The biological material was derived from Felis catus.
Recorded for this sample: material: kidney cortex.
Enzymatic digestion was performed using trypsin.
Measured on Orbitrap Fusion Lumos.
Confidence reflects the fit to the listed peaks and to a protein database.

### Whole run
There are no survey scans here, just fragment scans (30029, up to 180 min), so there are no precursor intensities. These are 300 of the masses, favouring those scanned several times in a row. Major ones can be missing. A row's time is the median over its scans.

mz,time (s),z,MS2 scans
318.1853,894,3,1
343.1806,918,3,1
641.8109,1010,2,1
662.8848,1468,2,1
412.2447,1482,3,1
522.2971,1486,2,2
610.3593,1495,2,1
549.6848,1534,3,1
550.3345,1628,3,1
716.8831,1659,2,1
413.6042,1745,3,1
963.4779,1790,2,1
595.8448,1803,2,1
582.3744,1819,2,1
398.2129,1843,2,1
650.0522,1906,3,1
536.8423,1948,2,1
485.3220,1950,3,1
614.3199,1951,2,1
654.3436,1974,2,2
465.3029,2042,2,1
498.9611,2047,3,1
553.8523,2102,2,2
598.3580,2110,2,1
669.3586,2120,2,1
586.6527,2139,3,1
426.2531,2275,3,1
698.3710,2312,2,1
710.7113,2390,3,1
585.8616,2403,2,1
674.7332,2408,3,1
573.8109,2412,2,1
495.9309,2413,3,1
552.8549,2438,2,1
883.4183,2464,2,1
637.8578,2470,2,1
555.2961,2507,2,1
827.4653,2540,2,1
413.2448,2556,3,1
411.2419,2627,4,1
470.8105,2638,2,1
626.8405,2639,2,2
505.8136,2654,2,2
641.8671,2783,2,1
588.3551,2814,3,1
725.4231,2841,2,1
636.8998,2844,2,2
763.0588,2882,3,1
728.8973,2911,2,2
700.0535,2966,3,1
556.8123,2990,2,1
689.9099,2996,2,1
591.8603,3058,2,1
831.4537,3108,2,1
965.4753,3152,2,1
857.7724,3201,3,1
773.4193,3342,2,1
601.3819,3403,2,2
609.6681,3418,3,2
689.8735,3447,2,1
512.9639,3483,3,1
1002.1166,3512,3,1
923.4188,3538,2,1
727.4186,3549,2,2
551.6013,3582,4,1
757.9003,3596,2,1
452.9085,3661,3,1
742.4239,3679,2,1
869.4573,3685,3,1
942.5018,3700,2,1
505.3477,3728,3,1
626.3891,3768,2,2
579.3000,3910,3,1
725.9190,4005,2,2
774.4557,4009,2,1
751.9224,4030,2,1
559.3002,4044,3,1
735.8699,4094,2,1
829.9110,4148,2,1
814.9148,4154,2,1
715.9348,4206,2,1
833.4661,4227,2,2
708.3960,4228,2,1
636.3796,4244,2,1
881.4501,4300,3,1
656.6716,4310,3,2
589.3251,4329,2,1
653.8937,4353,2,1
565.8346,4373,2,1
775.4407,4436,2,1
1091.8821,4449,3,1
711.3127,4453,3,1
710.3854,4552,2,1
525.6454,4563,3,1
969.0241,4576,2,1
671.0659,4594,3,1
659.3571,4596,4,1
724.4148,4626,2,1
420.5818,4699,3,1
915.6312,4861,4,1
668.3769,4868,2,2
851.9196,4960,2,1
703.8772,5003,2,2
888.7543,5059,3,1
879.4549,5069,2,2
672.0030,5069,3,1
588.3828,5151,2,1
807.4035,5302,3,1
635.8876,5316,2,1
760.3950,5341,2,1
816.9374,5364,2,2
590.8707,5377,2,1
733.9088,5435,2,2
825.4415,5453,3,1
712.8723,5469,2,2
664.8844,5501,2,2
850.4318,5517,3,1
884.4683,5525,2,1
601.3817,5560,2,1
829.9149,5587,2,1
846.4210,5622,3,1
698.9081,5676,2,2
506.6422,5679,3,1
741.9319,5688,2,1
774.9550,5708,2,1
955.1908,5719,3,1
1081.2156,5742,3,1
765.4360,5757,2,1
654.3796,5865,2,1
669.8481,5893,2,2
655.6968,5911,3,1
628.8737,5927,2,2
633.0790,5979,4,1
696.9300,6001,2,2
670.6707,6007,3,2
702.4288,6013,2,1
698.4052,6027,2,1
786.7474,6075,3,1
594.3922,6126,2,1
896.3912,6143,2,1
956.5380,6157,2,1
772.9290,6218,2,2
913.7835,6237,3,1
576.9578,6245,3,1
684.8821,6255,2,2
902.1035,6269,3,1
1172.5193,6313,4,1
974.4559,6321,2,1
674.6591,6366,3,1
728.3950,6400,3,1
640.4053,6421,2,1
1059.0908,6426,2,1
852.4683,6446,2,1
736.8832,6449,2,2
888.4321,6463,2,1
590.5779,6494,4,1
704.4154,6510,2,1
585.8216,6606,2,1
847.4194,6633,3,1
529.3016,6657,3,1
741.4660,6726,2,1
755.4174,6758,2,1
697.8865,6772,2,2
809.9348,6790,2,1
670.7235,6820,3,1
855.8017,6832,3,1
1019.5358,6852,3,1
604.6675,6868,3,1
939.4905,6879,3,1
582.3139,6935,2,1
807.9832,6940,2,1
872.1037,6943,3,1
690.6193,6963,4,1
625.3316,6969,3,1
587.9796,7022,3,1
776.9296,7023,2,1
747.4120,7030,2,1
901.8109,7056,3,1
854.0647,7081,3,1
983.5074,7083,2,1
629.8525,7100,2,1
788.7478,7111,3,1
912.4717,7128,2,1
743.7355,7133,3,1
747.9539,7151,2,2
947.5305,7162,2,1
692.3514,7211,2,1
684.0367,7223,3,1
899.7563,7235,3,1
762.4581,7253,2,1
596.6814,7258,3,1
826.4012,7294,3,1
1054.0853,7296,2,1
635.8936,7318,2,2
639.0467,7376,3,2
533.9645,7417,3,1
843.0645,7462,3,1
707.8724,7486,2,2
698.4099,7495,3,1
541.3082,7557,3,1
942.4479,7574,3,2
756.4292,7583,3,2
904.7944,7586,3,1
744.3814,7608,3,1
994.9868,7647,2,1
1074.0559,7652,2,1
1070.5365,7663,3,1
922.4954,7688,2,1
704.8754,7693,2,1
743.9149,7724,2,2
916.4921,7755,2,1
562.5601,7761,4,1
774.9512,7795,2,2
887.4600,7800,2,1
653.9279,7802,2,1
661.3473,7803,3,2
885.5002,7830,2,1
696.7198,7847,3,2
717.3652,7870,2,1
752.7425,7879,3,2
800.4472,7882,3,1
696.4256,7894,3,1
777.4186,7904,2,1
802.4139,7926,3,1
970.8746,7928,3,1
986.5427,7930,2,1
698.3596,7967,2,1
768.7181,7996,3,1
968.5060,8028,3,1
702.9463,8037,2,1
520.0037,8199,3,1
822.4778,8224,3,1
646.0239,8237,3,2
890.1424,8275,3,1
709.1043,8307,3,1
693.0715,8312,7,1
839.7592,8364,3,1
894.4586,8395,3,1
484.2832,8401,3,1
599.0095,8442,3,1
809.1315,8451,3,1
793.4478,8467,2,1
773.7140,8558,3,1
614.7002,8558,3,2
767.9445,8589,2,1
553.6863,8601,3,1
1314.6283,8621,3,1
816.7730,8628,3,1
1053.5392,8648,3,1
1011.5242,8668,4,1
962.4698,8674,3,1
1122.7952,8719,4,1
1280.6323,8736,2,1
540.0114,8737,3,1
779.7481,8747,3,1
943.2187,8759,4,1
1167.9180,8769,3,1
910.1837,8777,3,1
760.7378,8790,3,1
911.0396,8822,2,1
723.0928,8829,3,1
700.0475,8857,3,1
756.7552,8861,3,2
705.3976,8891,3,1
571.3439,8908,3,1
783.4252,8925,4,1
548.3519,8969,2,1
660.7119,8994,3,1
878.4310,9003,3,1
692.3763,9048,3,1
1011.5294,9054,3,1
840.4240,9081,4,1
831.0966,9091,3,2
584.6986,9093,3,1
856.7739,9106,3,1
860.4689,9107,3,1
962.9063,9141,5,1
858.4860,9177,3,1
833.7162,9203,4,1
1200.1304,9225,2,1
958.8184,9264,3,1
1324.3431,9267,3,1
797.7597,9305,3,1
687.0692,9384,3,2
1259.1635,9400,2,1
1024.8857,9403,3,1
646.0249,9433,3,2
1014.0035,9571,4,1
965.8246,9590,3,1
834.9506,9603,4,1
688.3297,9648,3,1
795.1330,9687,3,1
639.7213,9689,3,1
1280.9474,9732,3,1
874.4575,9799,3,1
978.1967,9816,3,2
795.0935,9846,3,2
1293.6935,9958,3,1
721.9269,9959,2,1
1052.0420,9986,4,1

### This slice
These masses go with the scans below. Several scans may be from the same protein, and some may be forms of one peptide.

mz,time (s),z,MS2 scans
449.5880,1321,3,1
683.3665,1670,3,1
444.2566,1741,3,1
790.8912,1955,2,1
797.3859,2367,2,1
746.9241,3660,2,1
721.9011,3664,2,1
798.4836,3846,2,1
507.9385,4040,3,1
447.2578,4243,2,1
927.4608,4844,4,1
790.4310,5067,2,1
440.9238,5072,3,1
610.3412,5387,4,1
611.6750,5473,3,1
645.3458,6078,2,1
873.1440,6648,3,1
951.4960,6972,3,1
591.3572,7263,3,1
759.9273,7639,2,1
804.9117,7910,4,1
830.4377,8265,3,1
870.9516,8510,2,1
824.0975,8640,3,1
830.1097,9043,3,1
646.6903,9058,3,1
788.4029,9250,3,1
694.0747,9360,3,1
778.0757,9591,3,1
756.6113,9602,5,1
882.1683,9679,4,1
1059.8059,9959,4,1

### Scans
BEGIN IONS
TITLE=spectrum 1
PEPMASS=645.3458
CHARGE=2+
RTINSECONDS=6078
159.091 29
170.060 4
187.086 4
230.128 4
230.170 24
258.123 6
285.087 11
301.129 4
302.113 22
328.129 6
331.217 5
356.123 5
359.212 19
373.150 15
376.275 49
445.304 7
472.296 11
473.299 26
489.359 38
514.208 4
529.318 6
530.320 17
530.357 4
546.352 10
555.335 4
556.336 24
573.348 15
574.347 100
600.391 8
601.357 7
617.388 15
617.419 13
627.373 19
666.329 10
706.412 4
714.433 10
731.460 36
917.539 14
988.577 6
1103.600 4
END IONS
Matched peaks: y1 = 376.275 | y2 = 489.359 | y3 = 617.419 | y4 = 731.460 | y5 = 917.539 | y6 = 988.577 | y7 = 1103.600 | b2 = 302.113 | b3 = 373.150 | y3-17 = 600.391 | y4-17 = 714.433 | Imm-W = 159.091 | intact tag = 230.170
Peptide call: WDAWNQLK(+229.16)
Assignment confidence: near certain, 99%
Source protein: Acyl-CoA-binding protein (REEP5, A0ABI7WN12)

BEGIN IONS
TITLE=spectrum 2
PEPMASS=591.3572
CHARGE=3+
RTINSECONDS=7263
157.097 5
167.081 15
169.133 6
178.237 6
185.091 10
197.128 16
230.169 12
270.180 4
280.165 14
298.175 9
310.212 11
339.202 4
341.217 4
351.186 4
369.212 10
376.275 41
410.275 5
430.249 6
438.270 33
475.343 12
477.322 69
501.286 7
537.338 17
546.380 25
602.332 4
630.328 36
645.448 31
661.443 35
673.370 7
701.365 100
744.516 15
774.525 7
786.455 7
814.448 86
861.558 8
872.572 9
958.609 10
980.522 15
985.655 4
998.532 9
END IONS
Matched peaks: y1 = 376.275 | y2 = 477.322 | y4 = 661.443 | y5 = 774.525 | y6 = 861.558 | y7 = 958.609 | b2 = 430.249 | b3 = 501.286 | b4 = 630.328 | b5 = 701.365 | b6 = 814.448 | b8 = 998.532 | b8-18 = 980.522 | a4 = 602.332 | a5 = 673.370 | a6 = 786.455 | int. PS-28 = 157.097 | int. PS-18 = 167.081 | int. PS = 185.091 | int. LPS-18 = 280.165 | int. LPS = 298.175 | int. ALPS = 369.212 | intact tag = 230.169
Peptide call: (+229.16)-AEAEALPSLAITK(+229.16)
Assignment confidence: near certain, 99%
Source protein: 3'-phosphoadenosine 5'-phosphosulfate synthase 2 (PAPSS2, A0ABI7WD07)

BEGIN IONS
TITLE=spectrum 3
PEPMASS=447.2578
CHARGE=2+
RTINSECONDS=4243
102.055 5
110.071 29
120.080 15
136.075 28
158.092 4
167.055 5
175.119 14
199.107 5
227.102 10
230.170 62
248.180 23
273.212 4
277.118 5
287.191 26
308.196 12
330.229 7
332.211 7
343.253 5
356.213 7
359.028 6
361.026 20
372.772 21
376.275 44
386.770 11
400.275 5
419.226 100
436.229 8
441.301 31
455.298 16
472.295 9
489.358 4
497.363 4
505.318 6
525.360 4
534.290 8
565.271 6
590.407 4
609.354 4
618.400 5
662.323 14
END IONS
Matched peaks: no assignments
Peptide call: unidentified

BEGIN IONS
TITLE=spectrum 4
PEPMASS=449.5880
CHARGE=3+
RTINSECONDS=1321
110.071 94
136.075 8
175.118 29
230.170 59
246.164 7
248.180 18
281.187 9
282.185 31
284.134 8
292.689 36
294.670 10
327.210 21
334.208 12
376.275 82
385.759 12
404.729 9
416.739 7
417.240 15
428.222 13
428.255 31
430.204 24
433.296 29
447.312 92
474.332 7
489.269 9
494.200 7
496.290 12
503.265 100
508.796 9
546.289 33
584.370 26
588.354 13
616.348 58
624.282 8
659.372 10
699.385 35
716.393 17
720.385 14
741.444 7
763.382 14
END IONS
Matched peaks: y1 = 376.275 | y2 = 447.312 | y3 = 584.370 | y3(2+) = 292.689 | b3 = 503.265 | b4 = 616.348 | b5 = 763.382 | b5-64 = 699.385 | a4 = 588.354 | precursor-64(3+) = 428.255 | Imm-H = 110.071 | intact tag = 230.170
Peptide call: (+229.16)-SADIM(+15.99)HAK(+229.16)
Assignment confidence: near certain, 99%
Source protein: a variant or close relative of Cytochrome P450 family 4 subfamily F member 3 (CYP4F3, A0ABI8AG90)

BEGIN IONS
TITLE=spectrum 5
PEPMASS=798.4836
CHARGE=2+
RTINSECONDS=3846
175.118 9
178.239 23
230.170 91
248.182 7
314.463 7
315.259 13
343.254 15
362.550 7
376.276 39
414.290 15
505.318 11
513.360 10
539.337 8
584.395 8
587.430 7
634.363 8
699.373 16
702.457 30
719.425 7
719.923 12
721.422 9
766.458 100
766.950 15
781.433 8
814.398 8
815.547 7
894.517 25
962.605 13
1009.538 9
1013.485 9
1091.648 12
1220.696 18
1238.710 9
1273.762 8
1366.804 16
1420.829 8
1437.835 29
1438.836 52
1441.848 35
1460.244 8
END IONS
Matched peaks: y1 = 376.276 | y2 = 505.318 | y3 = 634.363 | y4 = 781.433 | y5 = 894.517 | y6 = 1009.538 | b1 = 587.430 | b2 = 702.457 | b3 = 815.547 | b4 = 962.605 | b5 = 1091.648 | b6 = 1220.696 | intact tag = 230.170
Peptide call: (+229.16)-K(+229.16)DLFEEK(+229.16)
Assignment confidence: likely, 70%
Alternative assignments: (+229.16)-K(+229.16)DIFEEK(+229.16) (long shot, 30%)
Mass alone cannot separate the I and L versions.
Source protein: Guanine nucleotide-binding protein G(i) subunit alpha-2 (GNAI2, A0ABI8ARD0)

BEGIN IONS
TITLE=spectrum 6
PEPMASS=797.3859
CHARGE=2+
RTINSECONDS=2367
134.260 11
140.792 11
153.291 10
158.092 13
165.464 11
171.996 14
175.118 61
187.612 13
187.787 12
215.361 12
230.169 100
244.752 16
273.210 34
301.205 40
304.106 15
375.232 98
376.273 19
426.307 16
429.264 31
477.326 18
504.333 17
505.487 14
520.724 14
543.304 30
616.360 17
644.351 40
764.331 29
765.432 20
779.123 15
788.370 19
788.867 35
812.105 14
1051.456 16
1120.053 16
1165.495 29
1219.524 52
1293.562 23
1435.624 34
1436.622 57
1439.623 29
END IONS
Matched peaks: y1 = 175.118 | y12 = 1165.495 | y14 = 1293.562 | b1 = 301.205 | b3 = 429.264 | b6 = 644.351 | y1-17 = 158.092 | a1 = 273.210 | a6 = 616.360 | precursor-18(2+) = 788.370 | precursor-17(2+) = 788.867 | intact tag = 230.169
Peptide call: (+229.16)-AGAGTGGGAEGSWMR
Assignment confidence: toss-up, 50%
Alternative assignments: (+229.16)-AGAGGTGGAEGSWMR (long shot, 5%); something else (toss-up, 45%)
These differ by one swap of neighbours.
Source protein: proteasome endopeptidase complex (PSMB6, A0ABI7ZXK9), if the peptide is right

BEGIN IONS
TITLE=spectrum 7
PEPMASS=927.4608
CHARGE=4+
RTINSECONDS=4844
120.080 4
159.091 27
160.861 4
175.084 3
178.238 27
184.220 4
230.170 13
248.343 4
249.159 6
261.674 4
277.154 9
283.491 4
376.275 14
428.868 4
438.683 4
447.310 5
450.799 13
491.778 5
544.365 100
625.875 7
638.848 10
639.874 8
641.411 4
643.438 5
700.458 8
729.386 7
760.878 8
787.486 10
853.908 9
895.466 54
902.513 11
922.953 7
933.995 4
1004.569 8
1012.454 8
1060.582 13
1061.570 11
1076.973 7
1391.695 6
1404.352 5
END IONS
Matched peaks: y1 = 376.275 | y2 = 447.310 | y3 = 544.365 | y4 = 641.411 | y10(2+) = 638.848 | y11 = 1391.695 | y12(2+) = 760.878 | y14(2+) = 853.908 | y17(2+) = 1012.454 | y18(2+) = 1076.973 | b4(2+) = 450.799 | b7(2+) = 639.874 | b12-18(2+) = 933.995 | precursor-17(4+) = 922.953 | Imm-F = 120.080 | intact tag = 230.170
Peptide call: (+229.16)-K(+229.16)VVDYSQFQESDDADEDYGRDSGPPAK(+229.16) picked at isotope +1
Assignment confidence: very likely, 90%
Source protein: Nuclear casein kinase and cyclin dependent kinase substrate 1 (NUCKS1, A0ABI7XUI0)

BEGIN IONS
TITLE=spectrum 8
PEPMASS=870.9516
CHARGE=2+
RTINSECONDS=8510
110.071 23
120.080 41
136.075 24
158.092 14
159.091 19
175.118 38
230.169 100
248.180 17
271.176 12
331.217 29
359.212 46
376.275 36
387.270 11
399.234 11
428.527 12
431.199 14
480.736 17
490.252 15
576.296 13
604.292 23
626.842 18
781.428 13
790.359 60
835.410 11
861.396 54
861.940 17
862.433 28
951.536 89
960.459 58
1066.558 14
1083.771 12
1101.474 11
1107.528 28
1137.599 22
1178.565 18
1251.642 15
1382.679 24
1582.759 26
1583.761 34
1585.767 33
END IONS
Matched peaks: y1 = 175.118 | y6 = 781.428 | y8 = 951.536 | y9 = 1066.558 | y10 = 1137.599 | y11 = 1251.642 | y12 = 1382.679 | b1 = 359.212 | b2 = 490.252 | b3 = 604.292 | b5 = 790.359 | b6 = 861.396 | b7 = 960.459 | b8 = 1107.528 | b9 = 1178.565 | y1-17 = 158.092 | y2-17 = 271.176 | y3-17 = 399.234 | a1 = 331.217 | a3 = 576.296 | precursor-18(2+) = 861.940 | precursor-17(2+) = 862.433 | Imm-F = 120.080 | intact tag = 230.169
Peptide call: (+229.16)-EMNADAVFAFQLR
Assignment confidence: near certain, 99%
Source protein: 3'-phosphoadenosine 5'-phosphosulfate synthase 2 (PAPSS2, A0ABI7WD07)

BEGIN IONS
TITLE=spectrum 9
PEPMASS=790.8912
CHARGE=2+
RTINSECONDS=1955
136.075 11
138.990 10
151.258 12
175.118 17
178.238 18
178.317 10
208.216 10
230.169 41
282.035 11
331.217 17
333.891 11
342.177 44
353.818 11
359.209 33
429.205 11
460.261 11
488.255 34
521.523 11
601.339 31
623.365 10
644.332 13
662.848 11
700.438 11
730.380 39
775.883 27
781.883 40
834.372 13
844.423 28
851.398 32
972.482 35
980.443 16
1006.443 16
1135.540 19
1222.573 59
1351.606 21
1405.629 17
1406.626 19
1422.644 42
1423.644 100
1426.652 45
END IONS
Matched peaks: y1 = 175.118 | y7 = 851.398 | y8 = 980.443 | b1 = 359.209 | b2 = 488.255 | b3 = 601.339 | b4 = 730.380 | b5 = 844.423 | b6 = 972.482 | b7 = 1135.540 | b8 = 1222.573 | y3-17 = 342.177 | y4-17 = 429.205 | y7-17 = 834.372 | a1 = 331.217 | a2 = 460.261 | precursor-18(2+) = 781.883 | Imm-Y = 136.075 | intact tag = 230.169
Peptide call: (+229.16)-EELENQYSPSR
Assignment confidence: near certain, 99%
Source protein: BD-FAE-like domain-containing protein (AFMID, A0ABI7ZWC9)

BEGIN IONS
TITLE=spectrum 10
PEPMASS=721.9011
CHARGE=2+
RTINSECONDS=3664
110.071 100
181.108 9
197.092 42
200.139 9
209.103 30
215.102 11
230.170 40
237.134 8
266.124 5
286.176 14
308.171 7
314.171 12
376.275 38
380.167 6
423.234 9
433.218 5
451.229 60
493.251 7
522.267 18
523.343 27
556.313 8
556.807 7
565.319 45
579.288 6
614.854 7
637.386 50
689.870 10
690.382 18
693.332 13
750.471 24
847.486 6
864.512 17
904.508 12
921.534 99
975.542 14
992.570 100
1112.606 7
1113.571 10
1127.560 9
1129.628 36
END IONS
Matched peaks: y1 = 376.275 | y2 = 523.343 | y3 = 637.386 | y4 = 750.471 | y5 = 864.512 | y6 = 921.534 | y7 = 992.570 | y8 = 1129.628 | y8(2+) = 565.319 | y9(2+) = 614.854 | b2 = 215.102 | b3 = 314.171 | b4 = 451.229 | b5 = 522.267 | b6 = 579.288 | b7 = 693.332 | y5-17 = 847.486 | y6-17 = 904.508 | y7-17 = 975.542 | y8-17 = 1112.606 | y8-17(2+) = 556.807 | b2-18 = 197.092 | b4-18 = 433.218 | a3 = 286.176 | a4 = 423.234 | int. HA-28 = 181.108 | int. HA = 209.103 | int. VH = 237.134 | int. HAG = 266.124 | int. AVH = 308.171 | int. HAGN = 380.167 | Imm-H = 110.071 | intact tag = 230.170
Peptide call: (+42.01)-TAVHAGNINFK(+229.16)
Assignment confidence: near certain, 99%
Source protein: Catenin alpha 1 (CTNNA1, A0ABI7ZCV9)

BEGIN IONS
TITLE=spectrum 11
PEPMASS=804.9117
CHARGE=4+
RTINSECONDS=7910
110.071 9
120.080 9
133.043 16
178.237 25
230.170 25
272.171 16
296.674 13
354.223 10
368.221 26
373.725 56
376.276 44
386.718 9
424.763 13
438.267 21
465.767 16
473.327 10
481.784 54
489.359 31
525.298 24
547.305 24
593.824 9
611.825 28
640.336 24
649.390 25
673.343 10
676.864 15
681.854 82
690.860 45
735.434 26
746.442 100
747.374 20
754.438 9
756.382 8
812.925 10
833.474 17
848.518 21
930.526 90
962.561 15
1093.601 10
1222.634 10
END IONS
Matched peaks: y1 = 376.276 | y2 = 489.359 | y3 = 649.390 | y4 = 746.442 | y4(2+) = 373.725 | y5 = 833.474 | y6 = 930.526 | y6(2+) = 465.767 | b2 = 438.267 | b3 = 525.298 | b5 = 735.434 | b5(2+) = 368.221 | b6 = 848.518 | b6(2+) = 424.763 | b7 = 962.561 | b7(2+) = 481.784 | b8 = 1093.601 | b8(2+) = 547.305 | b9 = 1222.634 | b9(2+) = 611.825 | b10(2+) = 640.336 | b11(2+) = 690.860 | b12(2+) = 756.382 | b13(2+) = 812.925 | b11-18(2+) = 681.854 | b12-18(2+) = 747.374 | Imm-H = 110.071 | Imm-C(cam) = 133.043 | intact tag = 230.170
Peptide call: (+229.16)-AHSPILNMEGTMIGTVTSGC(+57.02)PSPC(+57.02)LK(+229.16)
Assignment confidence: near certain, 99%
Source protein: Aminomethyltransferase (AMT, A0ABI7ZV58)

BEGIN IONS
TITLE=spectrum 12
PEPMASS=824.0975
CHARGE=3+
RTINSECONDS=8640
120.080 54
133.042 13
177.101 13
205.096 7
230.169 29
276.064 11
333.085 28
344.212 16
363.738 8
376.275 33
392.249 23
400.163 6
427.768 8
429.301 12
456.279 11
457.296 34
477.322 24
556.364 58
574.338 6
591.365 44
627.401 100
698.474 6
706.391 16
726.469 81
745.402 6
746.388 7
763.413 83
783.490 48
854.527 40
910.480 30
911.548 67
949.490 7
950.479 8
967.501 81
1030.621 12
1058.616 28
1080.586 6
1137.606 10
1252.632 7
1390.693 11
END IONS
Matched peaks: no assignments
Peptide call: unidentified

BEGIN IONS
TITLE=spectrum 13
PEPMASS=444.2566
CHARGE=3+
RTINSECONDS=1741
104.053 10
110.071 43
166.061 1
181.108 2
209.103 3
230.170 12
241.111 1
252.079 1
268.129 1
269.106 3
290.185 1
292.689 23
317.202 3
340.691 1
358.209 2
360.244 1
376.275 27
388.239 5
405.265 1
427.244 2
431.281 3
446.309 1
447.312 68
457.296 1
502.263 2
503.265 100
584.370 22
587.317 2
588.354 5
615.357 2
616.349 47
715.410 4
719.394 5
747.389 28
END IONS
Against scan 4, the neutral mass is about 15.99 Da lighter. The peaks in common include scan 4's b3, b4, y1, y2, y3 and y3(2+). Shifted by that mass: that scan's b5 to 747.389.
Matched peaks: y1 = 376.275 | y2 = 447.312 | y3 = 584.370 | y3(2+) = 292.689 | y4 = 715.410 | y4(2+) = 358.209 | b1 = 317.202 | b2 = 388.239 | b3 = 503.265 | b4 = 616.349 | b5 = 747.389 | a2 = 360.244 | a4 = 588.354 | a5 = 719.394 | int. HA-28 = 181.108 | int. HA = 209.103 | int. MH-28 = 241.111 | int. MH = 269.106 | Imm-M = 104.053 | Imm-H = 110.071 | intact tag = 230.170
Peptide call: (+229.16)-SADIMHAK(+229.16)
Assignment confidence: near certain, 99%
Source protein: a variant or close relative of Cytochrome P450 family 4 subfamily F member 3 (CYP4F3, A0ABI8AG90)

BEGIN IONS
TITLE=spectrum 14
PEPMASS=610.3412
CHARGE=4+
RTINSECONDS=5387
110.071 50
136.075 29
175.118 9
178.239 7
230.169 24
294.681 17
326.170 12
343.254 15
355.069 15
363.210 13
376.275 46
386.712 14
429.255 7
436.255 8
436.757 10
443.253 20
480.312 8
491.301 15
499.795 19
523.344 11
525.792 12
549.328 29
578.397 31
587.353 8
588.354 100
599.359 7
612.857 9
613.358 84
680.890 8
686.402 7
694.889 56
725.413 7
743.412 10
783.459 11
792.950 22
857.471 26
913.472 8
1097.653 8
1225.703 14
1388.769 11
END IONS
Matched peaks: y1 = 376.275 | y2 = 491.301 | y3 = 588.354 | y3(2+) = 294.681 | y4 = 725.413 | y4(2+) = 363.210 | y7(2+) = 525.792 | b5(2+) = 443.253 | b6(2+) = 499.795 | b7 = 1097.653 | b7(2+) = 549.328 | b8 = 1225.703 | b8(2+) = 613.358 | b9 = 1388.769 | b9(2+) = 694.889 | b10(2+) = 743.412 | b11(2+) = 792.950 | b12(2+) = 857.471 | int. PVE = 326.170 | Imm-H = 110.071 | Imm-Y = 136.075 | intact tag = 230.169
Peptide call: (+229.16)-RELQELVQYPVEHPDK(+229.16)
Assignment confidence: near certain, 99%
Source protein: Transitional endoplasmic reticulum ATPase (VCP, A0ABI7XLY1)

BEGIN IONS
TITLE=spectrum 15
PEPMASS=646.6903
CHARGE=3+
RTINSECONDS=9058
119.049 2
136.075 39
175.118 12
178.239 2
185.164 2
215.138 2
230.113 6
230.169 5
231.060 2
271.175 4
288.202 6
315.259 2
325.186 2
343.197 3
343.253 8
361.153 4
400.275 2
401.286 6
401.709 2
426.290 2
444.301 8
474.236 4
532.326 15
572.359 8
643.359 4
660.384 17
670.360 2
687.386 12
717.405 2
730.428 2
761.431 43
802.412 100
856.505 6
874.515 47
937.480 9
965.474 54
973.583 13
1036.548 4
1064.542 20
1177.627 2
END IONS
Matched peaks: y1 = 175.118 | y2 = 288.202 | y3 = 401.286 | y4 = 532.326 | y5 = 660.384 | y6 = 761.431 | y7 = 874.515 | y8 = 973.583 | b1 = 343.253 | b2 = 444.301 | b3 = 572.359 | b4 = 687.386 | b5 = 802.412 | b6 = 965.474 | b7 = 1064.542 | b8 = 1177.627 | y2-17 = 271.175 | y5-17 = 643.359 | y7-18 = 856.505 | b2-18 = 426.290 | b4-17 = 670.360 | a1 = 315.259 | a6 = 937.480 | a7 = 1036.548 | int. LT = 215.138 | int. TQ = 230.113 | int. DD = 231.060 | int. LTQ-18 = 325.186 | int. LTQ = 343.197 | int. TQM = 361.153 | int. LTQM = 474.236 | Imm-Y = 136.075 | intact tag = 230.169
Peptide call: (+229.16)-LTQDDYVLTQMILR
Assignment confidence: near certain, 99%
Source protein: BD-FAE-like domain-containing protein (AFMID, A0ABI7ZWC9)

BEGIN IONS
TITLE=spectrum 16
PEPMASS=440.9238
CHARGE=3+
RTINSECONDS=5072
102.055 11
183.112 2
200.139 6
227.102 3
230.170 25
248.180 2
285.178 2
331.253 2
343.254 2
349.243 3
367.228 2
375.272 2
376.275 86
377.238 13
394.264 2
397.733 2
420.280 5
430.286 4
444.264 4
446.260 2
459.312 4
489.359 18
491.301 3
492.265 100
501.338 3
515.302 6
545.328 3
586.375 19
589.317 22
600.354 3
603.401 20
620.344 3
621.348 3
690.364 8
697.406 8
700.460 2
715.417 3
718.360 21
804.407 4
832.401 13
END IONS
Matched peaks: y1 = 376.275 | y2 = 489.359 | y3 = 603.401 | b1 = 377.238 | b2 = 492.265 | b3 = 589.317 | b4 = 718.360 | b5 = 832.401 | y3-17 = 586.375 | y4-17 = 715.417 | a1 = 349.243 | a4 = 690.364 | a5 = 804.407 | int. PE = 227.102 | Imm-E = 102.055 | intact tag = 230.170
Peptide call: (+229.16)-FDPENIK(+229.16)
Assignment confidence: very likely, 90%
Source protein: Cytochrome P450 family 4 subfamily F member 3 (CYP4F3, A0ABI8AG90)

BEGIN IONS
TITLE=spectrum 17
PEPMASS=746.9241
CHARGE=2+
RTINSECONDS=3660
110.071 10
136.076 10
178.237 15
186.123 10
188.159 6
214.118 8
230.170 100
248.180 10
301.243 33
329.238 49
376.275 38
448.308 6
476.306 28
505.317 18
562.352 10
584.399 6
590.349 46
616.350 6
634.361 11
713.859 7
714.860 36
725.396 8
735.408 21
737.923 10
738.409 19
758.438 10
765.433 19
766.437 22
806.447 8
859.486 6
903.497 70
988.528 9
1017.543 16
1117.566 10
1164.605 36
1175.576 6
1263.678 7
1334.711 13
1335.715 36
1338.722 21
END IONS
Matched peaks: y1 = 376.275 | y2 = 505.317 | y3 = 634.361 | y4 = 735.408 | y5 = 806.447 | y6 = 903.497 | y7 = 1017.543 | y8 = 1164.605 | b1 = 329.238 | b2 = 476.306 | b3 = 590.349 | b5 = 758.438 | b6 = 859.486 | b7 = 988.528 | b8 = 1117.566 | y3-18 = 616.350 | a1 = 301.243 | a2 = 448.308 | a3 = 562.352 | precursor-18(2+) = 737.923 | precursor-17(2+) = 738.409 | intact tag = 230.170
Peptide call: (+229.16)-VFNPATEEK(+229.16)
Assignment confidence: near certain, 99%
Source protein: Aldehyde dehydrogenase domain-containing protein (ALDH1A1, A0ABI7Y9T4)

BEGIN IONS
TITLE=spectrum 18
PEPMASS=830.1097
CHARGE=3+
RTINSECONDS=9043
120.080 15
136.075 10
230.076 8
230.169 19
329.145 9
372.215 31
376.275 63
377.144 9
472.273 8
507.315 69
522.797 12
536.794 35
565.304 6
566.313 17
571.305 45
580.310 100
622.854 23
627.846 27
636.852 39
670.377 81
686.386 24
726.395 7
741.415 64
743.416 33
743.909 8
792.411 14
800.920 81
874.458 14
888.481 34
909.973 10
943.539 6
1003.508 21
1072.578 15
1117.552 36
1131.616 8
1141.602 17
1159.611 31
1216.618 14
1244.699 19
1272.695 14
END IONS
Matched peaks: y1 = 376.275 | y2 = 507.315 | y3 = 670.377 | y4 = 741.415 | y5 = 888.481 | y6 = 1003.508 | y7 = 1117.552 | y8 = 1216.618 | b4 = 743.416 | b4(2+) = 372.215 | b6 = 943.539 | b6(2+) = 472.273 | b7 = 1072.578 | b7(2+) = 536.794 | b8 = 1159.611 | b8(2+) = 580.310 | b9 = 1272.695 | b9(2+) = 636.852 | b10(2+) = 686.386 | b12(2+) = 800.920 | b13(2+) = 874.458 | b14(2+) = 909.973 | b4-17 = 726.395 | b8-18 = 1141.602 | b8-18(2+) = 571.305 | b9-18(2+) = 627.846 | b12-17(2+) = 792.411 | a8 = 1131.616 | a9 = 1244.699 | int. ND = 230.076 | int. VND = 329.145 | int. NDF = 377.144 | Imm-F = 120.080 | Imm-Y = 136.075 | intact tag = 230.169
Peptide call: (+229.16)-RLEDLSESIVNDFAYMK(+229.16)
Assignment confidence: near certain, 99%
Source protein: GOLD domain-containing protein (TMED10, A0ABI7YFN7)

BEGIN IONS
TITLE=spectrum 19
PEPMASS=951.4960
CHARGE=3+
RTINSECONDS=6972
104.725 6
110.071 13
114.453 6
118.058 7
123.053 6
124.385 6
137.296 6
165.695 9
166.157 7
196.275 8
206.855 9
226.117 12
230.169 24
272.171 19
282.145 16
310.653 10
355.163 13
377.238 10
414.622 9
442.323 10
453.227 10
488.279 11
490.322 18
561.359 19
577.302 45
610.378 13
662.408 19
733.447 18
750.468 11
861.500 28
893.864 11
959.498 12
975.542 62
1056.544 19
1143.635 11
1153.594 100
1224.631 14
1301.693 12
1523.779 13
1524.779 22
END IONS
Matched peaks: y10 = 959.498 | y11 = 1056.544 | y12 = 1153.594 | y12(2+) = 577.302 | y13 = 1224.631 | y16 = 1523.779 | b1 = 377.238 | b2 = 490.322 | b3 = 561.359 | b4 = 662.408 | b5 = 733.447 | b6 = 861.500 | b7 = 975.542 | b9 = 1143.635 | int. PAG = 226.117 | int. PAGE = 355.163 | intact tag = 230.169 | y16 iso1 = 1524.779
Peptide call: (+229.16)-FLATAQNPAGEPTTAPPAQELGAASGR
Assignment confidence: near certain, 99%
Source protein: Golgin subfamily A conserved domain-containing protein (A0ABI8ADE8)

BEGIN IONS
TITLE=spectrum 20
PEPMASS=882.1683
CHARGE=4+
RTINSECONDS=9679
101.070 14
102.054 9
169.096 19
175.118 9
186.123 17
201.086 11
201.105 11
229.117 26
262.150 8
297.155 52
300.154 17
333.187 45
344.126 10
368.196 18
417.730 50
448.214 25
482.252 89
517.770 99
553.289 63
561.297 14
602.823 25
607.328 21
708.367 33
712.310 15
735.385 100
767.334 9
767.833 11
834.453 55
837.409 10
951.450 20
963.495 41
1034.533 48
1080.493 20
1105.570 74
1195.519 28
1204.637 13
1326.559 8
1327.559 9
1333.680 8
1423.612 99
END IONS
Matched peaks: y1 = 175.118 | y2 = 262.150 | y3 = 333.187 | y4 = 448.214 | y5 = 561.297 | y6 = 708.367 | y7 = 837.409 | y8 = 951.450 | y9 = 1080.493 | y10 = 1195.519 | y11 = 1326.559 | y12 = 1423.612 | y12(2+) = 712.310 | b3 = 607.328 | b4 = 735.385 | b5 = 834.453 | b6 = 963.495 | b7 = 1034.533 | b8 = 1105.570 | b9 = 1204.637 | b10 = 1333.680 | y13-18(2+) = 767.334 | y13-17(2+) = 767.833 | int. PA = 169.096 | int. EA = 201.086 | int. VE = 229.117 | int. PAQ = 297.155 | int. VEA = 300.154 | int. PMD = 344.126 | Imm-Q = 101.070 | Imm-E = 102.054 | y11 iso1 = 1327.559
Peptide call: (+229.16)-FTEQVEAAVEALSSDPAQPMDENEFIDASR
Assignment confidence: near certain, 99%
Source protein: Catenin alpha 1 (CTNNA1, A0ABI7ZCV9)

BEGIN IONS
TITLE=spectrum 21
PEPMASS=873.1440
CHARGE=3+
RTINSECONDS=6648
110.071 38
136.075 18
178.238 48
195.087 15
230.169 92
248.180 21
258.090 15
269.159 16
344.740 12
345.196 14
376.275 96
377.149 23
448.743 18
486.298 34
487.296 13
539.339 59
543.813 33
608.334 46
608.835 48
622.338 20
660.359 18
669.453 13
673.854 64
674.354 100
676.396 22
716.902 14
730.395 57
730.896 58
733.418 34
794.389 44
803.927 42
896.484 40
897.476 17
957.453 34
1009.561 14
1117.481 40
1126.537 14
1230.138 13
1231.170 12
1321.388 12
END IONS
Matched peaks: y1 = 376.275 | y2 = 539.339 | y3 = 676.396 | y4 = 733.418 | y5 = 896.484 | y5(2+) = 448.743 | y6 = 1009.561 | b2(2+) = 344.740 | b5(2+) = 486.298 | b6(2+) = 543.813 | b7(2+) = 608.334 | b8(2+) = 673.854 | b9(2+) = 730.395 | b10(2+) = 803.927 | int. GH = 195.087 | Imm-H = 110.071 | Imm-Y = 136.075 | intact tag = 230.169 | b7(2+) iso1 = 608.835 | b8(2+) iso1 = 674.354 | b9(2+) iso1 = 730.896
Peptide call: (+229.16)-TK(+229.16)PADDEMLFIYGHYK(+229.16) picked at isotope +2
Assignment confidence: near certain, 99%
Source protein: Acyl-CoA-binding protein (REEP5, A0ABI7WN12)

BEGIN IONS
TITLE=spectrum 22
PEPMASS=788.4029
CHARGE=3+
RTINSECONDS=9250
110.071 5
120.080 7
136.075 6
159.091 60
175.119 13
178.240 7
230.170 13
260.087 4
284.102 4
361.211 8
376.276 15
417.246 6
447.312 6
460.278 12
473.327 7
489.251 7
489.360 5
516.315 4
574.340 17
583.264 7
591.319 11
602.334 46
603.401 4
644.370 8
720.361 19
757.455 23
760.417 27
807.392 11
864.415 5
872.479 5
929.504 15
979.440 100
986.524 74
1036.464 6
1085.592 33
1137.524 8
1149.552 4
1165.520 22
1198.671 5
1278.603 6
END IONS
Matched peaks: y1 = 175.119 | y3 = 417.246 | y4 = 516.315 | y5 = 644.370 | y6 = 757.455 | y7 = 872.479 | y8 = 929.504 | y9 = 986.524 | y10 = 1085.592 | y11 = 1198.671 | b1 = 361.211 | b2 = 460.278 | b3 = 591.319 | b4 = 720.361 | b5 = 807.392 | b6 = 864.415 | b7 = 979.440 | b8 = 1165.520 | b9 = 1278.603 | a8 = 1137.524 | int. SGD = 260.087 | Imm-W = 159.091 | intact tag = 230.170
Peptide call: (+229.16)-MVMESGDWLVGGDLQVLER
Assignment confidence: near certain, 99%
Source protein: 3'-phosphoadenosine 5'-phosphosulfate synthase 2 (PAPSS2, A0ABI7WD07)

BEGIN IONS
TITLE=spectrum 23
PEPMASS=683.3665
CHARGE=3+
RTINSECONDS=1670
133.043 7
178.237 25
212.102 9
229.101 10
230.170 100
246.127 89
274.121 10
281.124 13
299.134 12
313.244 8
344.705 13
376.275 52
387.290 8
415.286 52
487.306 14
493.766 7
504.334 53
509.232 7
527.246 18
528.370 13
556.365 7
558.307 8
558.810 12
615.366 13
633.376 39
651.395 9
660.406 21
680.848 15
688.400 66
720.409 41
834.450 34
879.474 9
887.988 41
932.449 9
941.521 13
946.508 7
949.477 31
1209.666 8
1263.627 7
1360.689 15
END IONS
Matched peaks: y1 = 376.275 | y2 = 504.334 | y3 = 633.376 | y4 = 720.409 | y5 = 834.450 | y6 = 949.477 | y10 = 1263.627 | y11 = 1360.689 | y11(2+) = 680.848 | y13(2+) = 887.988 | b2 = 274.121 | b4 = 688.400 | b4(2+) = 344.705 | b8(2+) = 493.766 | y2-17 = 487.306 | y3-18 = 615.366 | y6-17 = 932.449 | y13-17(2+) = 879.474 | a1 = 133.043 | a2 = 246.127 | a4 = 660.406 | int. PGG = 212.102 | int. PGGS = 299.134 | int. GK(+229.16)-28 = 387.290 | int. GK(+229.16) = 415.286 | int. PGGSLD = 527.246 | int. IGK(+229.16) = 528.370 | intact tag = 230.170
Peptide call: C(+57.02)IGK(+229.16)PGGSLDNSEQK(+229.16)
Assignment confidence: near certain, 99%
Source protein: Mitochondrial import inner membrane translocase subunit (TIMM13, A0ABI7YMX0)

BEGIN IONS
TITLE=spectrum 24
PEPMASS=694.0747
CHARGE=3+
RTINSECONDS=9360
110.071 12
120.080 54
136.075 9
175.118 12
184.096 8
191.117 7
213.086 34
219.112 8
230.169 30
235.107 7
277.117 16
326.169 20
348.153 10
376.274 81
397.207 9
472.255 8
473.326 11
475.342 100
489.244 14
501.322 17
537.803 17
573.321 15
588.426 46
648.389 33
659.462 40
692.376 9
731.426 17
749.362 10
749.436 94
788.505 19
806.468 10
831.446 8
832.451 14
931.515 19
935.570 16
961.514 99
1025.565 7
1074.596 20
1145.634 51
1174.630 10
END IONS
Matched peaks: y1 = 376.274 | y2 = 475.342 | y3 = 588.426 | y4 = 659.462 | y5 = 788.505 | y6 = 935.570 | b3 = 501.322 | b4 = 648.389 | b5 = 749.436 | b7 = 961.514 | b8 = 1074.596 | b9 = 1145.634 | b5-18 = 731.426 | a3 = 473.326 | int. AF-28 = 191.117 | int. PD = 213.086 | int. AF = 219.112 | int. FE = 277.117 | int. PDL = 326.169 | int. AFE = 348.153 | int. PDLA = 397.207 | Imm-F = 120.080 | intact tag = 230.169
Peptide call: (+229.16)-TGLFTPDLAFEAIVK(+229.16)
Assignment confidence: near certain, 99%
Source protein: dynamin GTPase (DNM2, A0ABI8ALH0)

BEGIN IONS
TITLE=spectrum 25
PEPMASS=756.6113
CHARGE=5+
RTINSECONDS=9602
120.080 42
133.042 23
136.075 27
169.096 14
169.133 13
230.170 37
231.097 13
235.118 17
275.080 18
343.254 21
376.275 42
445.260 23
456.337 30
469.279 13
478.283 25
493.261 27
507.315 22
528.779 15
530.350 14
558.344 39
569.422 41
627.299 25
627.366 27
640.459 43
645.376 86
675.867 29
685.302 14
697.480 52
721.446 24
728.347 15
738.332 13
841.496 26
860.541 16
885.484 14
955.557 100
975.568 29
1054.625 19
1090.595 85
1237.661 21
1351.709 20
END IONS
Matched peaks: y1 = 376.275 | y2 = 507.315 | y4 = 721.446 | y6 = 955.557 | y6(2+) = 478.283 | y7 = 1054.625 | b2 = 445.260 | b3 = 558.344 | b4 = 645.376 | b6 = 841.496 | y6-18(2+) = 469.279 | b4-18 = 627.366 | a3 = 530.350 | Imm-C(cam) = 133.042 | intact tag = 230.170
Peptide call: (+229.16)-TNLSPVSDC(+57.02)VQQVVELLQEQNIVPHTIMK(+229.16) picked at isotope +1
Assignment confidence: very likely, 90%
Source protein: 3'-phosphoadenosine 5'-phosphosulfate synthase 2 (PAPSS2, A0ABI7WD07)

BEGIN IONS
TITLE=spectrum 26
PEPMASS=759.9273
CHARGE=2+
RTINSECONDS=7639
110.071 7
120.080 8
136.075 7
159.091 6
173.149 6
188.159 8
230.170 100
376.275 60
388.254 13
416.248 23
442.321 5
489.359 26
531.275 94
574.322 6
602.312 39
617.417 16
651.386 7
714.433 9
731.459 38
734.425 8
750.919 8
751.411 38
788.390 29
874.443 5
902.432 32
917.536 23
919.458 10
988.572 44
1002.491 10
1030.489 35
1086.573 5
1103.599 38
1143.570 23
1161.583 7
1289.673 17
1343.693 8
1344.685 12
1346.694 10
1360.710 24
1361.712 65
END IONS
Relative to scan 1, this peptide measures about 229.16 Da heavier. Recurring here: that scan's y1, y2, y3, y4, y5, y6 and y7. Shifted by that mass: that scan's b2 to 531.275, b3 to 602.312.
Matched peaks: y1 = 376.275 | y2 = 489.359 | y3 = 617.417 | y4 = 731.459 | y5 = 917.536 | y6 = 988.572 | y7 = 1103.599 | b1 = 416.248 | b2 = 531.275 | b3 = 602.312 | b4 = 788.390 | b5 = 902.432 | b6 = 1030.489 | b7 = 1143.570 | y4-17 = 714.433 | y7-17 = 1086.573 | a1 = 388.254 | a3 = 574.322 | a5 = 874.443 | a6 = 1002.491 | precursor-18(2+) = 750.919 | precursor-17(2+) = 751.411 | Imm-W = 159.091 | intact tag = 230.170
Peptide call: (+229.16)-WDAWNQLK(+229.16)
Assignment confidence: near certain, 99%
Source protein: Acyl-CoA-binding protein (REEP5, A0ABI7WN12)

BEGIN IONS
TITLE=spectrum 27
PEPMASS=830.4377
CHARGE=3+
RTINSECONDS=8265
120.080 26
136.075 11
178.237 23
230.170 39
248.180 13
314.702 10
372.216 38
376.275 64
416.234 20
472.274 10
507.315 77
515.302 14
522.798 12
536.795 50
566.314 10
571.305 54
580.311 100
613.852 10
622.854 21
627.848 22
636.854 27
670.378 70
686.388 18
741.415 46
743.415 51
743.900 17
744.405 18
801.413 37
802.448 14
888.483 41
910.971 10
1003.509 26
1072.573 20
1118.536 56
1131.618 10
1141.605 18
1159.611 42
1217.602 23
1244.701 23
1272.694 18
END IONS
Relative to scan 18, the neutral mass is about 0.98 Da heavier. The peaks in common include scan 18's b9(2+), b10(2+), y1, y2, y3, y4, y5 and y6. Moved by the same mass, divided by the ion's charge: scan 18's b12(2+) to 801.413, y7 to 1118.536, y8 to 1217.602.
Matched peaks: y1 = 376.275 | y2 = 507.315 | y3 = 670.378 | y4 = 741.415 | y5 = 888.483 | y6 = 1003.509 | y7 = 1118.536 | y8 = 1217.602 | b3(2+) = 314.702 | b4(2+) = 372.216 | b6(2+) = 472.274 | b7 = 1072.573 | b7(2+) = 536.795 | b8 = 1159.611 | b8(2+) = 580.311 | b9 = 1272.694 | b9(2+) = 636.854 | b10(2+) = 686.388 | b11(2+) = 743.900 | b12(2+) = 801.413 | b8-18 = 1141.605 | b8-18(2+) = 571.305 | b9-18(2+) = 627.848 | a8 = 1131.618 | a9 = 1244.701 | Imm-F = 120.080 | Imm-Y = 136.075 | intact tag = 230.170 | b11(2+) iso1 = 744.405
Peptide call: (+229.16)-RLEDLSESIVN(+0.98)DFAYMK(+229.16)
Assignment confidence: near certain, 99%
Source protein: GOLD domain-containing protein (TMED10, A0ABI7YFN7)

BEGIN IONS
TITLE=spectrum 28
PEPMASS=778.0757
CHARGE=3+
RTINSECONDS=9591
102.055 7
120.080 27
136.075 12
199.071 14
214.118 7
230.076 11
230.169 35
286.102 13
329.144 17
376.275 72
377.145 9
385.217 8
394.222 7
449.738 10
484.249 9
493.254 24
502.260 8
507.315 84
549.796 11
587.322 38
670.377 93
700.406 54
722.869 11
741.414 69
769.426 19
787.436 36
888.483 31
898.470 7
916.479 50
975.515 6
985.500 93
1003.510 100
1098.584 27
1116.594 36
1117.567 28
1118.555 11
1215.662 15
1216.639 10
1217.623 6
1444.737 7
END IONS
Against scan 18, this peptide measures about 156.10 Da lighter. Shared peaks include scan 18's y1, y2, y3, y4 and y5. Shifted by that mass: scan 18's b4 to 587.322 (b3 here), b6 to 787.436 (b5 here), b7 to 916.479 (b6 here), b8 to 1003.510 (b7 here), b9 to 1116.594 (b8 here).
Matched peaks: y1 = 376.275 | y2 = 507.315 | y3 = 670.377 | y4 = 741.414 | y5 = 888.483 | y6(2+) = 502.260 | b3 = 587.322 | b4 = 700.406 | b5 = 787.436 | b6 = 916.479 | b7 = 1003.510 | b8 = 1116.594 | b9 = 1215.662 | b11 = 1444.737 | y6-18(2+) = 493.254 | b5-18 = 769.426 | b6-18 = 898.470 | b7-18 = 985.500 | b8-18 = 1098.584 | a7 = 975.515 | int. VN = 214.118 | int. ND = 230.076 | int. VND = 329.144 | int. NDF = 377.145 | Imm-E = 102.055 | Imm-F = 120.080 | Imm-Y = 136.075 | intact tag = 230.169
Peptide call: (+229.16)-LEDLSESIVNDFAYMK(+229.16)
Assignment confidence: near certain, 99%
Source protein: GOLD domain-containing protein (TMED10, A0ABI7YFN7)

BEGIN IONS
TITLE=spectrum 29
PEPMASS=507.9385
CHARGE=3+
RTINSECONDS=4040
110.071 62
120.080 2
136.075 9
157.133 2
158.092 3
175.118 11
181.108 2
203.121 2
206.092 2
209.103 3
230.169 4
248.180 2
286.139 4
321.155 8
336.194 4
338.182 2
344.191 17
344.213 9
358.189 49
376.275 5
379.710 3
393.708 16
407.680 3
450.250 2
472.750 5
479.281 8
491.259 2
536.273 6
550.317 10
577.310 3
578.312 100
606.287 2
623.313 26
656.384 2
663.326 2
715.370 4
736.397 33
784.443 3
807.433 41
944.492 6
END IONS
Matched peaks: y1 = 175.118 | y2 = 338.182 | y5 = 623.313 | y6 = 736.397 | y7 = 807.433 | y8 = 944.492 | y8(2+) = 472.750 | b1 = 344.213 | b3 = 578.312 | b4 = 715.370 | b4(2+) = 358.189 | b5(2+) = 393.708 | b6(2+) = 450.250 | b8(2+) = 536.273 | y1-17 = 158.092 | y2-17 = 321.155 | y4-17 = 491.259 | y5-17 = 606.287 | a2 = 479.281 | a3 = 550.317 | int. AH-28 = 181.108 | int. AH = 209.103 | int. LDG = 286.139 | Imm-H = 110.071 | Imm-Y = 136.075 | intact tag = 230.169
Peptide call: (+229.16)-NYAHALDGLYR
Assignment confidence: near certain, 99%
Source protein: Large ribosomal subunit protein bL12 oligomerization domain-containing protein (MRPL12, A0ABI7ZN58)

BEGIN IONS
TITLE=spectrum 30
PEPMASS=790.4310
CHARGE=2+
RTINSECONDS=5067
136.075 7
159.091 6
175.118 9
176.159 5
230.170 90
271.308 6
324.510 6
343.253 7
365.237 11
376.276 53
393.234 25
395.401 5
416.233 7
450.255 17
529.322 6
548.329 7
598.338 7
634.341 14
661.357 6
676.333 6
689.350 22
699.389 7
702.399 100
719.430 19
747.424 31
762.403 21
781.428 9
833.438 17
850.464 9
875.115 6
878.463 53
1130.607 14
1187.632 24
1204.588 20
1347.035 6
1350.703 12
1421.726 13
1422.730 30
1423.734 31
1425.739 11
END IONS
Matched peaks: y1 = 376.276 | y3 = 548.329 | y5 = 702.399 | y6 = 833.438 | y9 = 1130.607 | y10 = 1187.632 | b1 = 393.234 | b2 = 450.255 | b4 = 634.341 | b5 = 747.424 | b6 = 878.463 | b10 = 1204.588 | a1 = 365.237 | a5 = 719.430 | a6 = 850.464 | precursor-18(2+) = 781.428 | Imm-Y = 136.075 | intact tag = 230.170
Peptide call: (+229.16)-YGPSLMPGGDK(+229.16)
Assignment confidence: near certain, 99%
Source protein: 6-phosphogluconate dehydrogenase, decarboxylating (PGD, A0ABI8A0Y7)

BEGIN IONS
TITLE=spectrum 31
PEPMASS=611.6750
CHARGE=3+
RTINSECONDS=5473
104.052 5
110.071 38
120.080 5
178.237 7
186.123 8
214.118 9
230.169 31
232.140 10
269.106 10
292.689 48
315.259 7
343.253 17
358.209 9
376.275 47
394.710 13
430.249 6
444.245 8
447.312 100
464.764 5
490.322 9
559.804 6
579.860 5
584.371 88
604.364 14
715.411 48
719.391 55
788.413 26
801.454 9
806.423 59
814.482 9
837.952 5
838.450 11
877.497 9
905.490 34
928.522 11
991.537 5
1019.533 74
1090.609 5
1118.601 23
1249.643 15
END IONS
Matched peaks: y1 = 376.275 | y2 = 447.312 | y3 = 584.371 | y3(2+) = 292.689 | y4 = 715.411 | y4(2+) = 358.209 | y5 = 814.482 | y6 = 928.522 | y6(2+) = 464.764 | b1 = 343.253 | b2 = 490.322 | b3 = 604.364 | b4 = 719.391 | b5 = 806.423 | b6 = 905.490 | b7 = 1019.533 | b8 = 1118.601 | b9 = 1249.643 | b5-18 = 788.413 | a1 = 315.259 | a6 = 877.497 | a7 = 991.537 | a8 = 1090.609 | int. VN-28 = 186.123 | int. VN = 214.118 | int. MH = 269.106 | Imm-M = 104.052 | Imm-H = 110.071 | Imm-F = 120.080 | intact tag = 230.169
Peptide call: (+229.16)-IFNDSVNVMHAK(+229.16)
Assignment confidence: near certain, 99%
Source protein: Cytochrome P450 family 4 subfamily F member 3 (CYP4F3, A0ABI8AG90)

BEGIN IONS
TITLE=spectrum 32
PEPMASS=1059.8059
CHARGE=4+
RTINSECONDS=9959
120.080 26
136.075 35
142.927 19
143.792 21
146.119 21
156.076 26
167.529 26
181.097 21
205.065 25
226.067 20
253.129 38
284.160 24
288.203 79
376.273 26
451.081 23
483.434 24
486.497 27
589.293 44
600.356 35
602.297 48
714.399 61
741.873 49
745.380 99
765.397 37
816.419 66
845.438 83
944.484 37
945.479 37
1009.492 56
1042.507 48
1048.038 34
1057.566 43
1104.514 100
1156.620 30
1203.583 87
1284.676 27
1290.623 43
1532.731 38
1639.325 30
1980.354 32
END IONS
Matched peaks: y2 = 288.203 | y5 = 589.293 | y7 = 745.380 | y8 = 816.419 | y9 = 944.484 | y10 = 1057.566 | y11 = 1156.620 | y12 = 1284.676 | b3 = 600.356 | b4 = 714.399 | b5 = 845.438 | b8 = 1104.514 | b9 = 1203.583 | b10 = 1290.623 | b12 = 1532.731 | y9 iso1 = 945.479
Peptide call: (+229.16)-ELQNMGSDVSLEVVDNGLLALQGPTAAQVLQAGVADDLR
Assignment confidence: very likely, 90%
Source protein: Aminomethyltransferase (AMT, A0ABI7ZV58)

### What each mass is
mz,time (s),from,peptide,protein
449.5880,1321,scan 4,(+229.16)-SADIM(+15.99)HAK(+229.16),a variant or close relative of CYP4F3
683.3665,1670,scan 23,C(+57.02)IGK(+229.16)PGGSLDNSEQK(+229.16),TIMM13
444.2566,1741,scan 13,(+229.16)-SADIMHAK(+229.16),a variant or close relative of CYP4F3
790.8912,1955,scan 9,(+229.16)-EELENQYSPSR,AFMID
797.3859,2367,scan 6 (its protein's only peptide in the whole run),(+229.16)-AGAGTGGGAEGSWMR (uncertain),"PSMB6, if the peptide is right (rests on one peptide)"
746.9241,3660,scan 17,(+229.16)-VFNPATEEK(+229.16),ALDH1A1
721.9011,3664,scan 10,(+42.01)-TAVHAGNINFK(+229.16),CTNNA1
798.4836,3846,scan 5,(+229.16)-K(+229.16)DLFEEK(+229.16) (I or L uncertain),GNAI2
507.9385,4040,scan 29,(+229.16)-NYAHALDGLYR,MRPL12
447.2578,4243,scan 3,unknown,-
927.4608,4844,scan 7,(+229.16)-K(+229.16)VVDYSQFQESDDADEDYGRDSGPPAK(+229.16) picked at isotope +1,NUCKS1
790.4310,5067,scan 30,(+229.16)-YGPSLMPGGDK(+229.16),PGD
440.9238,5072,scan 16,(+229.16)-FDPENIK(+229.16),CYP4F3
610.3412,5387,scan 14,(+229.16)-RELQELVQYPVEHPDK(+229.16),VCP
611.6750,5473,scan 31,(+229.16)-IFNDSVNVMHAK(+229.16),CYP4F3
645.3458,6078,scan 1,WDAWNQLK(+229.16),REEP5
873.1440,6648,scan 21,(+229.16)-TK(+229.16)PADDEMLFIYGHYK(+229.16) picked at isotope +2,REEP5
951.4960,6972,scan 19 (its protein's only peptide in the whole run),(+229.16)-FLATAQNPAGEPTTAPPAQELGAASGR,Golgin subfamily A conserved domain-containing protein (A0ABI8ADE8) (rests on one peptide)
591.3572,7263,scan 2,(+229.16)-AEAEALPSLAITK(+229.16),PAPSS2
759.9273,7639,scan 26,(+229.16)-WDAWNQLK(+229.16),REEP5
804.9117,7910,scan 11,(+229.16)-AHSPILNMEGTMIGTVTSGC(+57.02)PSPC(+57.02)LK(+229.16),AMT
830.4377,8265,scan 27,(+229.16)-RLEDLSESIVN(+0.98)DFAYMK(+229.16),TMED10
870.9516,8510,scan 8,(+229.16)-EMNADAVFAFQLR,PAPSS2
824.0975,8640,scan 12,unknown,-
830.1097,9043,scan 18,(+229.16)-RLEDLSESIVNDFAYMK(+229.16),TMED10
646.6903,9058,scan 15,(+229.16)-LTQDDYVLTQMILR,AFMID
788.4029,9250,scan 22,(+229.16)-MVMESGDWLVGGDLQVLER,PAPSS2
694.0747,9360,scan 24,(+229.16)-TGLFTPDLAFEAIVK(+229.16),DNM2
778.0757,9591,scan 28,(+229.16)-LEDLSESIVNDFAYMK(+229.16),TMED10
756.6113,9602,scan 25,(+229.16)-TNLSPVSDC(+57.02)VQQVVELLQEQNIVPHTIMK(+229.16) picked at isotope +1,PAPSS2
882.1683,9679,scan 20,(+229.16)-FTEQVEAAVEALSSDPAQPMDENEFIDASR,CTNNA1
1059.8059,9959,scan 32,(+229.16)-ELQNMGSDVSLEVVDNGLLALQGPTAAQVLQAGVADDLR,AMT

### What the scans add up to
- Scans 1, 21 and 26: 2 peptides of Acyl-CoA-binding protein (REEP5, A0ABI7WN12). These scans cover residues 108-123 and 146-153 of its 177 residues.
- Scans 2, 8, 22 and 25: 4 peptides of 3'-phosphoadenosine 5'-phosphosulfate synthase 2 (PAPSS2, A0ABI7WD07). These scans cover residues 205-233, 250-262, 369-387 and 410-422 of its 626 residues.
- Scans 4, 13, 16 and 31: 3 peptides of Cytochrome P450 family 4 subfamily F member 3 (CYP4F3, A0ABI8AG90) or of its close relatives.
- Scans 9 and 15: 2 peptides of BD-FAE-like domain-containing protein (AFMID, A0ABI7ZWC9). These scans cover residues 20-30 and 324-337 of its 343 residues.
- Scans 10 and 20: 2 peptides of Catenin alpha 1 (CTNNA1, A0ABI7ZCV9). These scans cover residues 2-12 and 609-638 of its 928 residues.
- Scans 11 and 32: 2 peptides of Aminomethyltransferase (AMT, A0ABI7ZV58). These scans cover residues 162-200 and 332-357 of its 403 residues.
- Scans 18, 27 and 28: 2 peptides of GOLD domain-containing protein (TMED10, A0ABI7YFN7). These scans cover residues 153-169 of its 219 residues.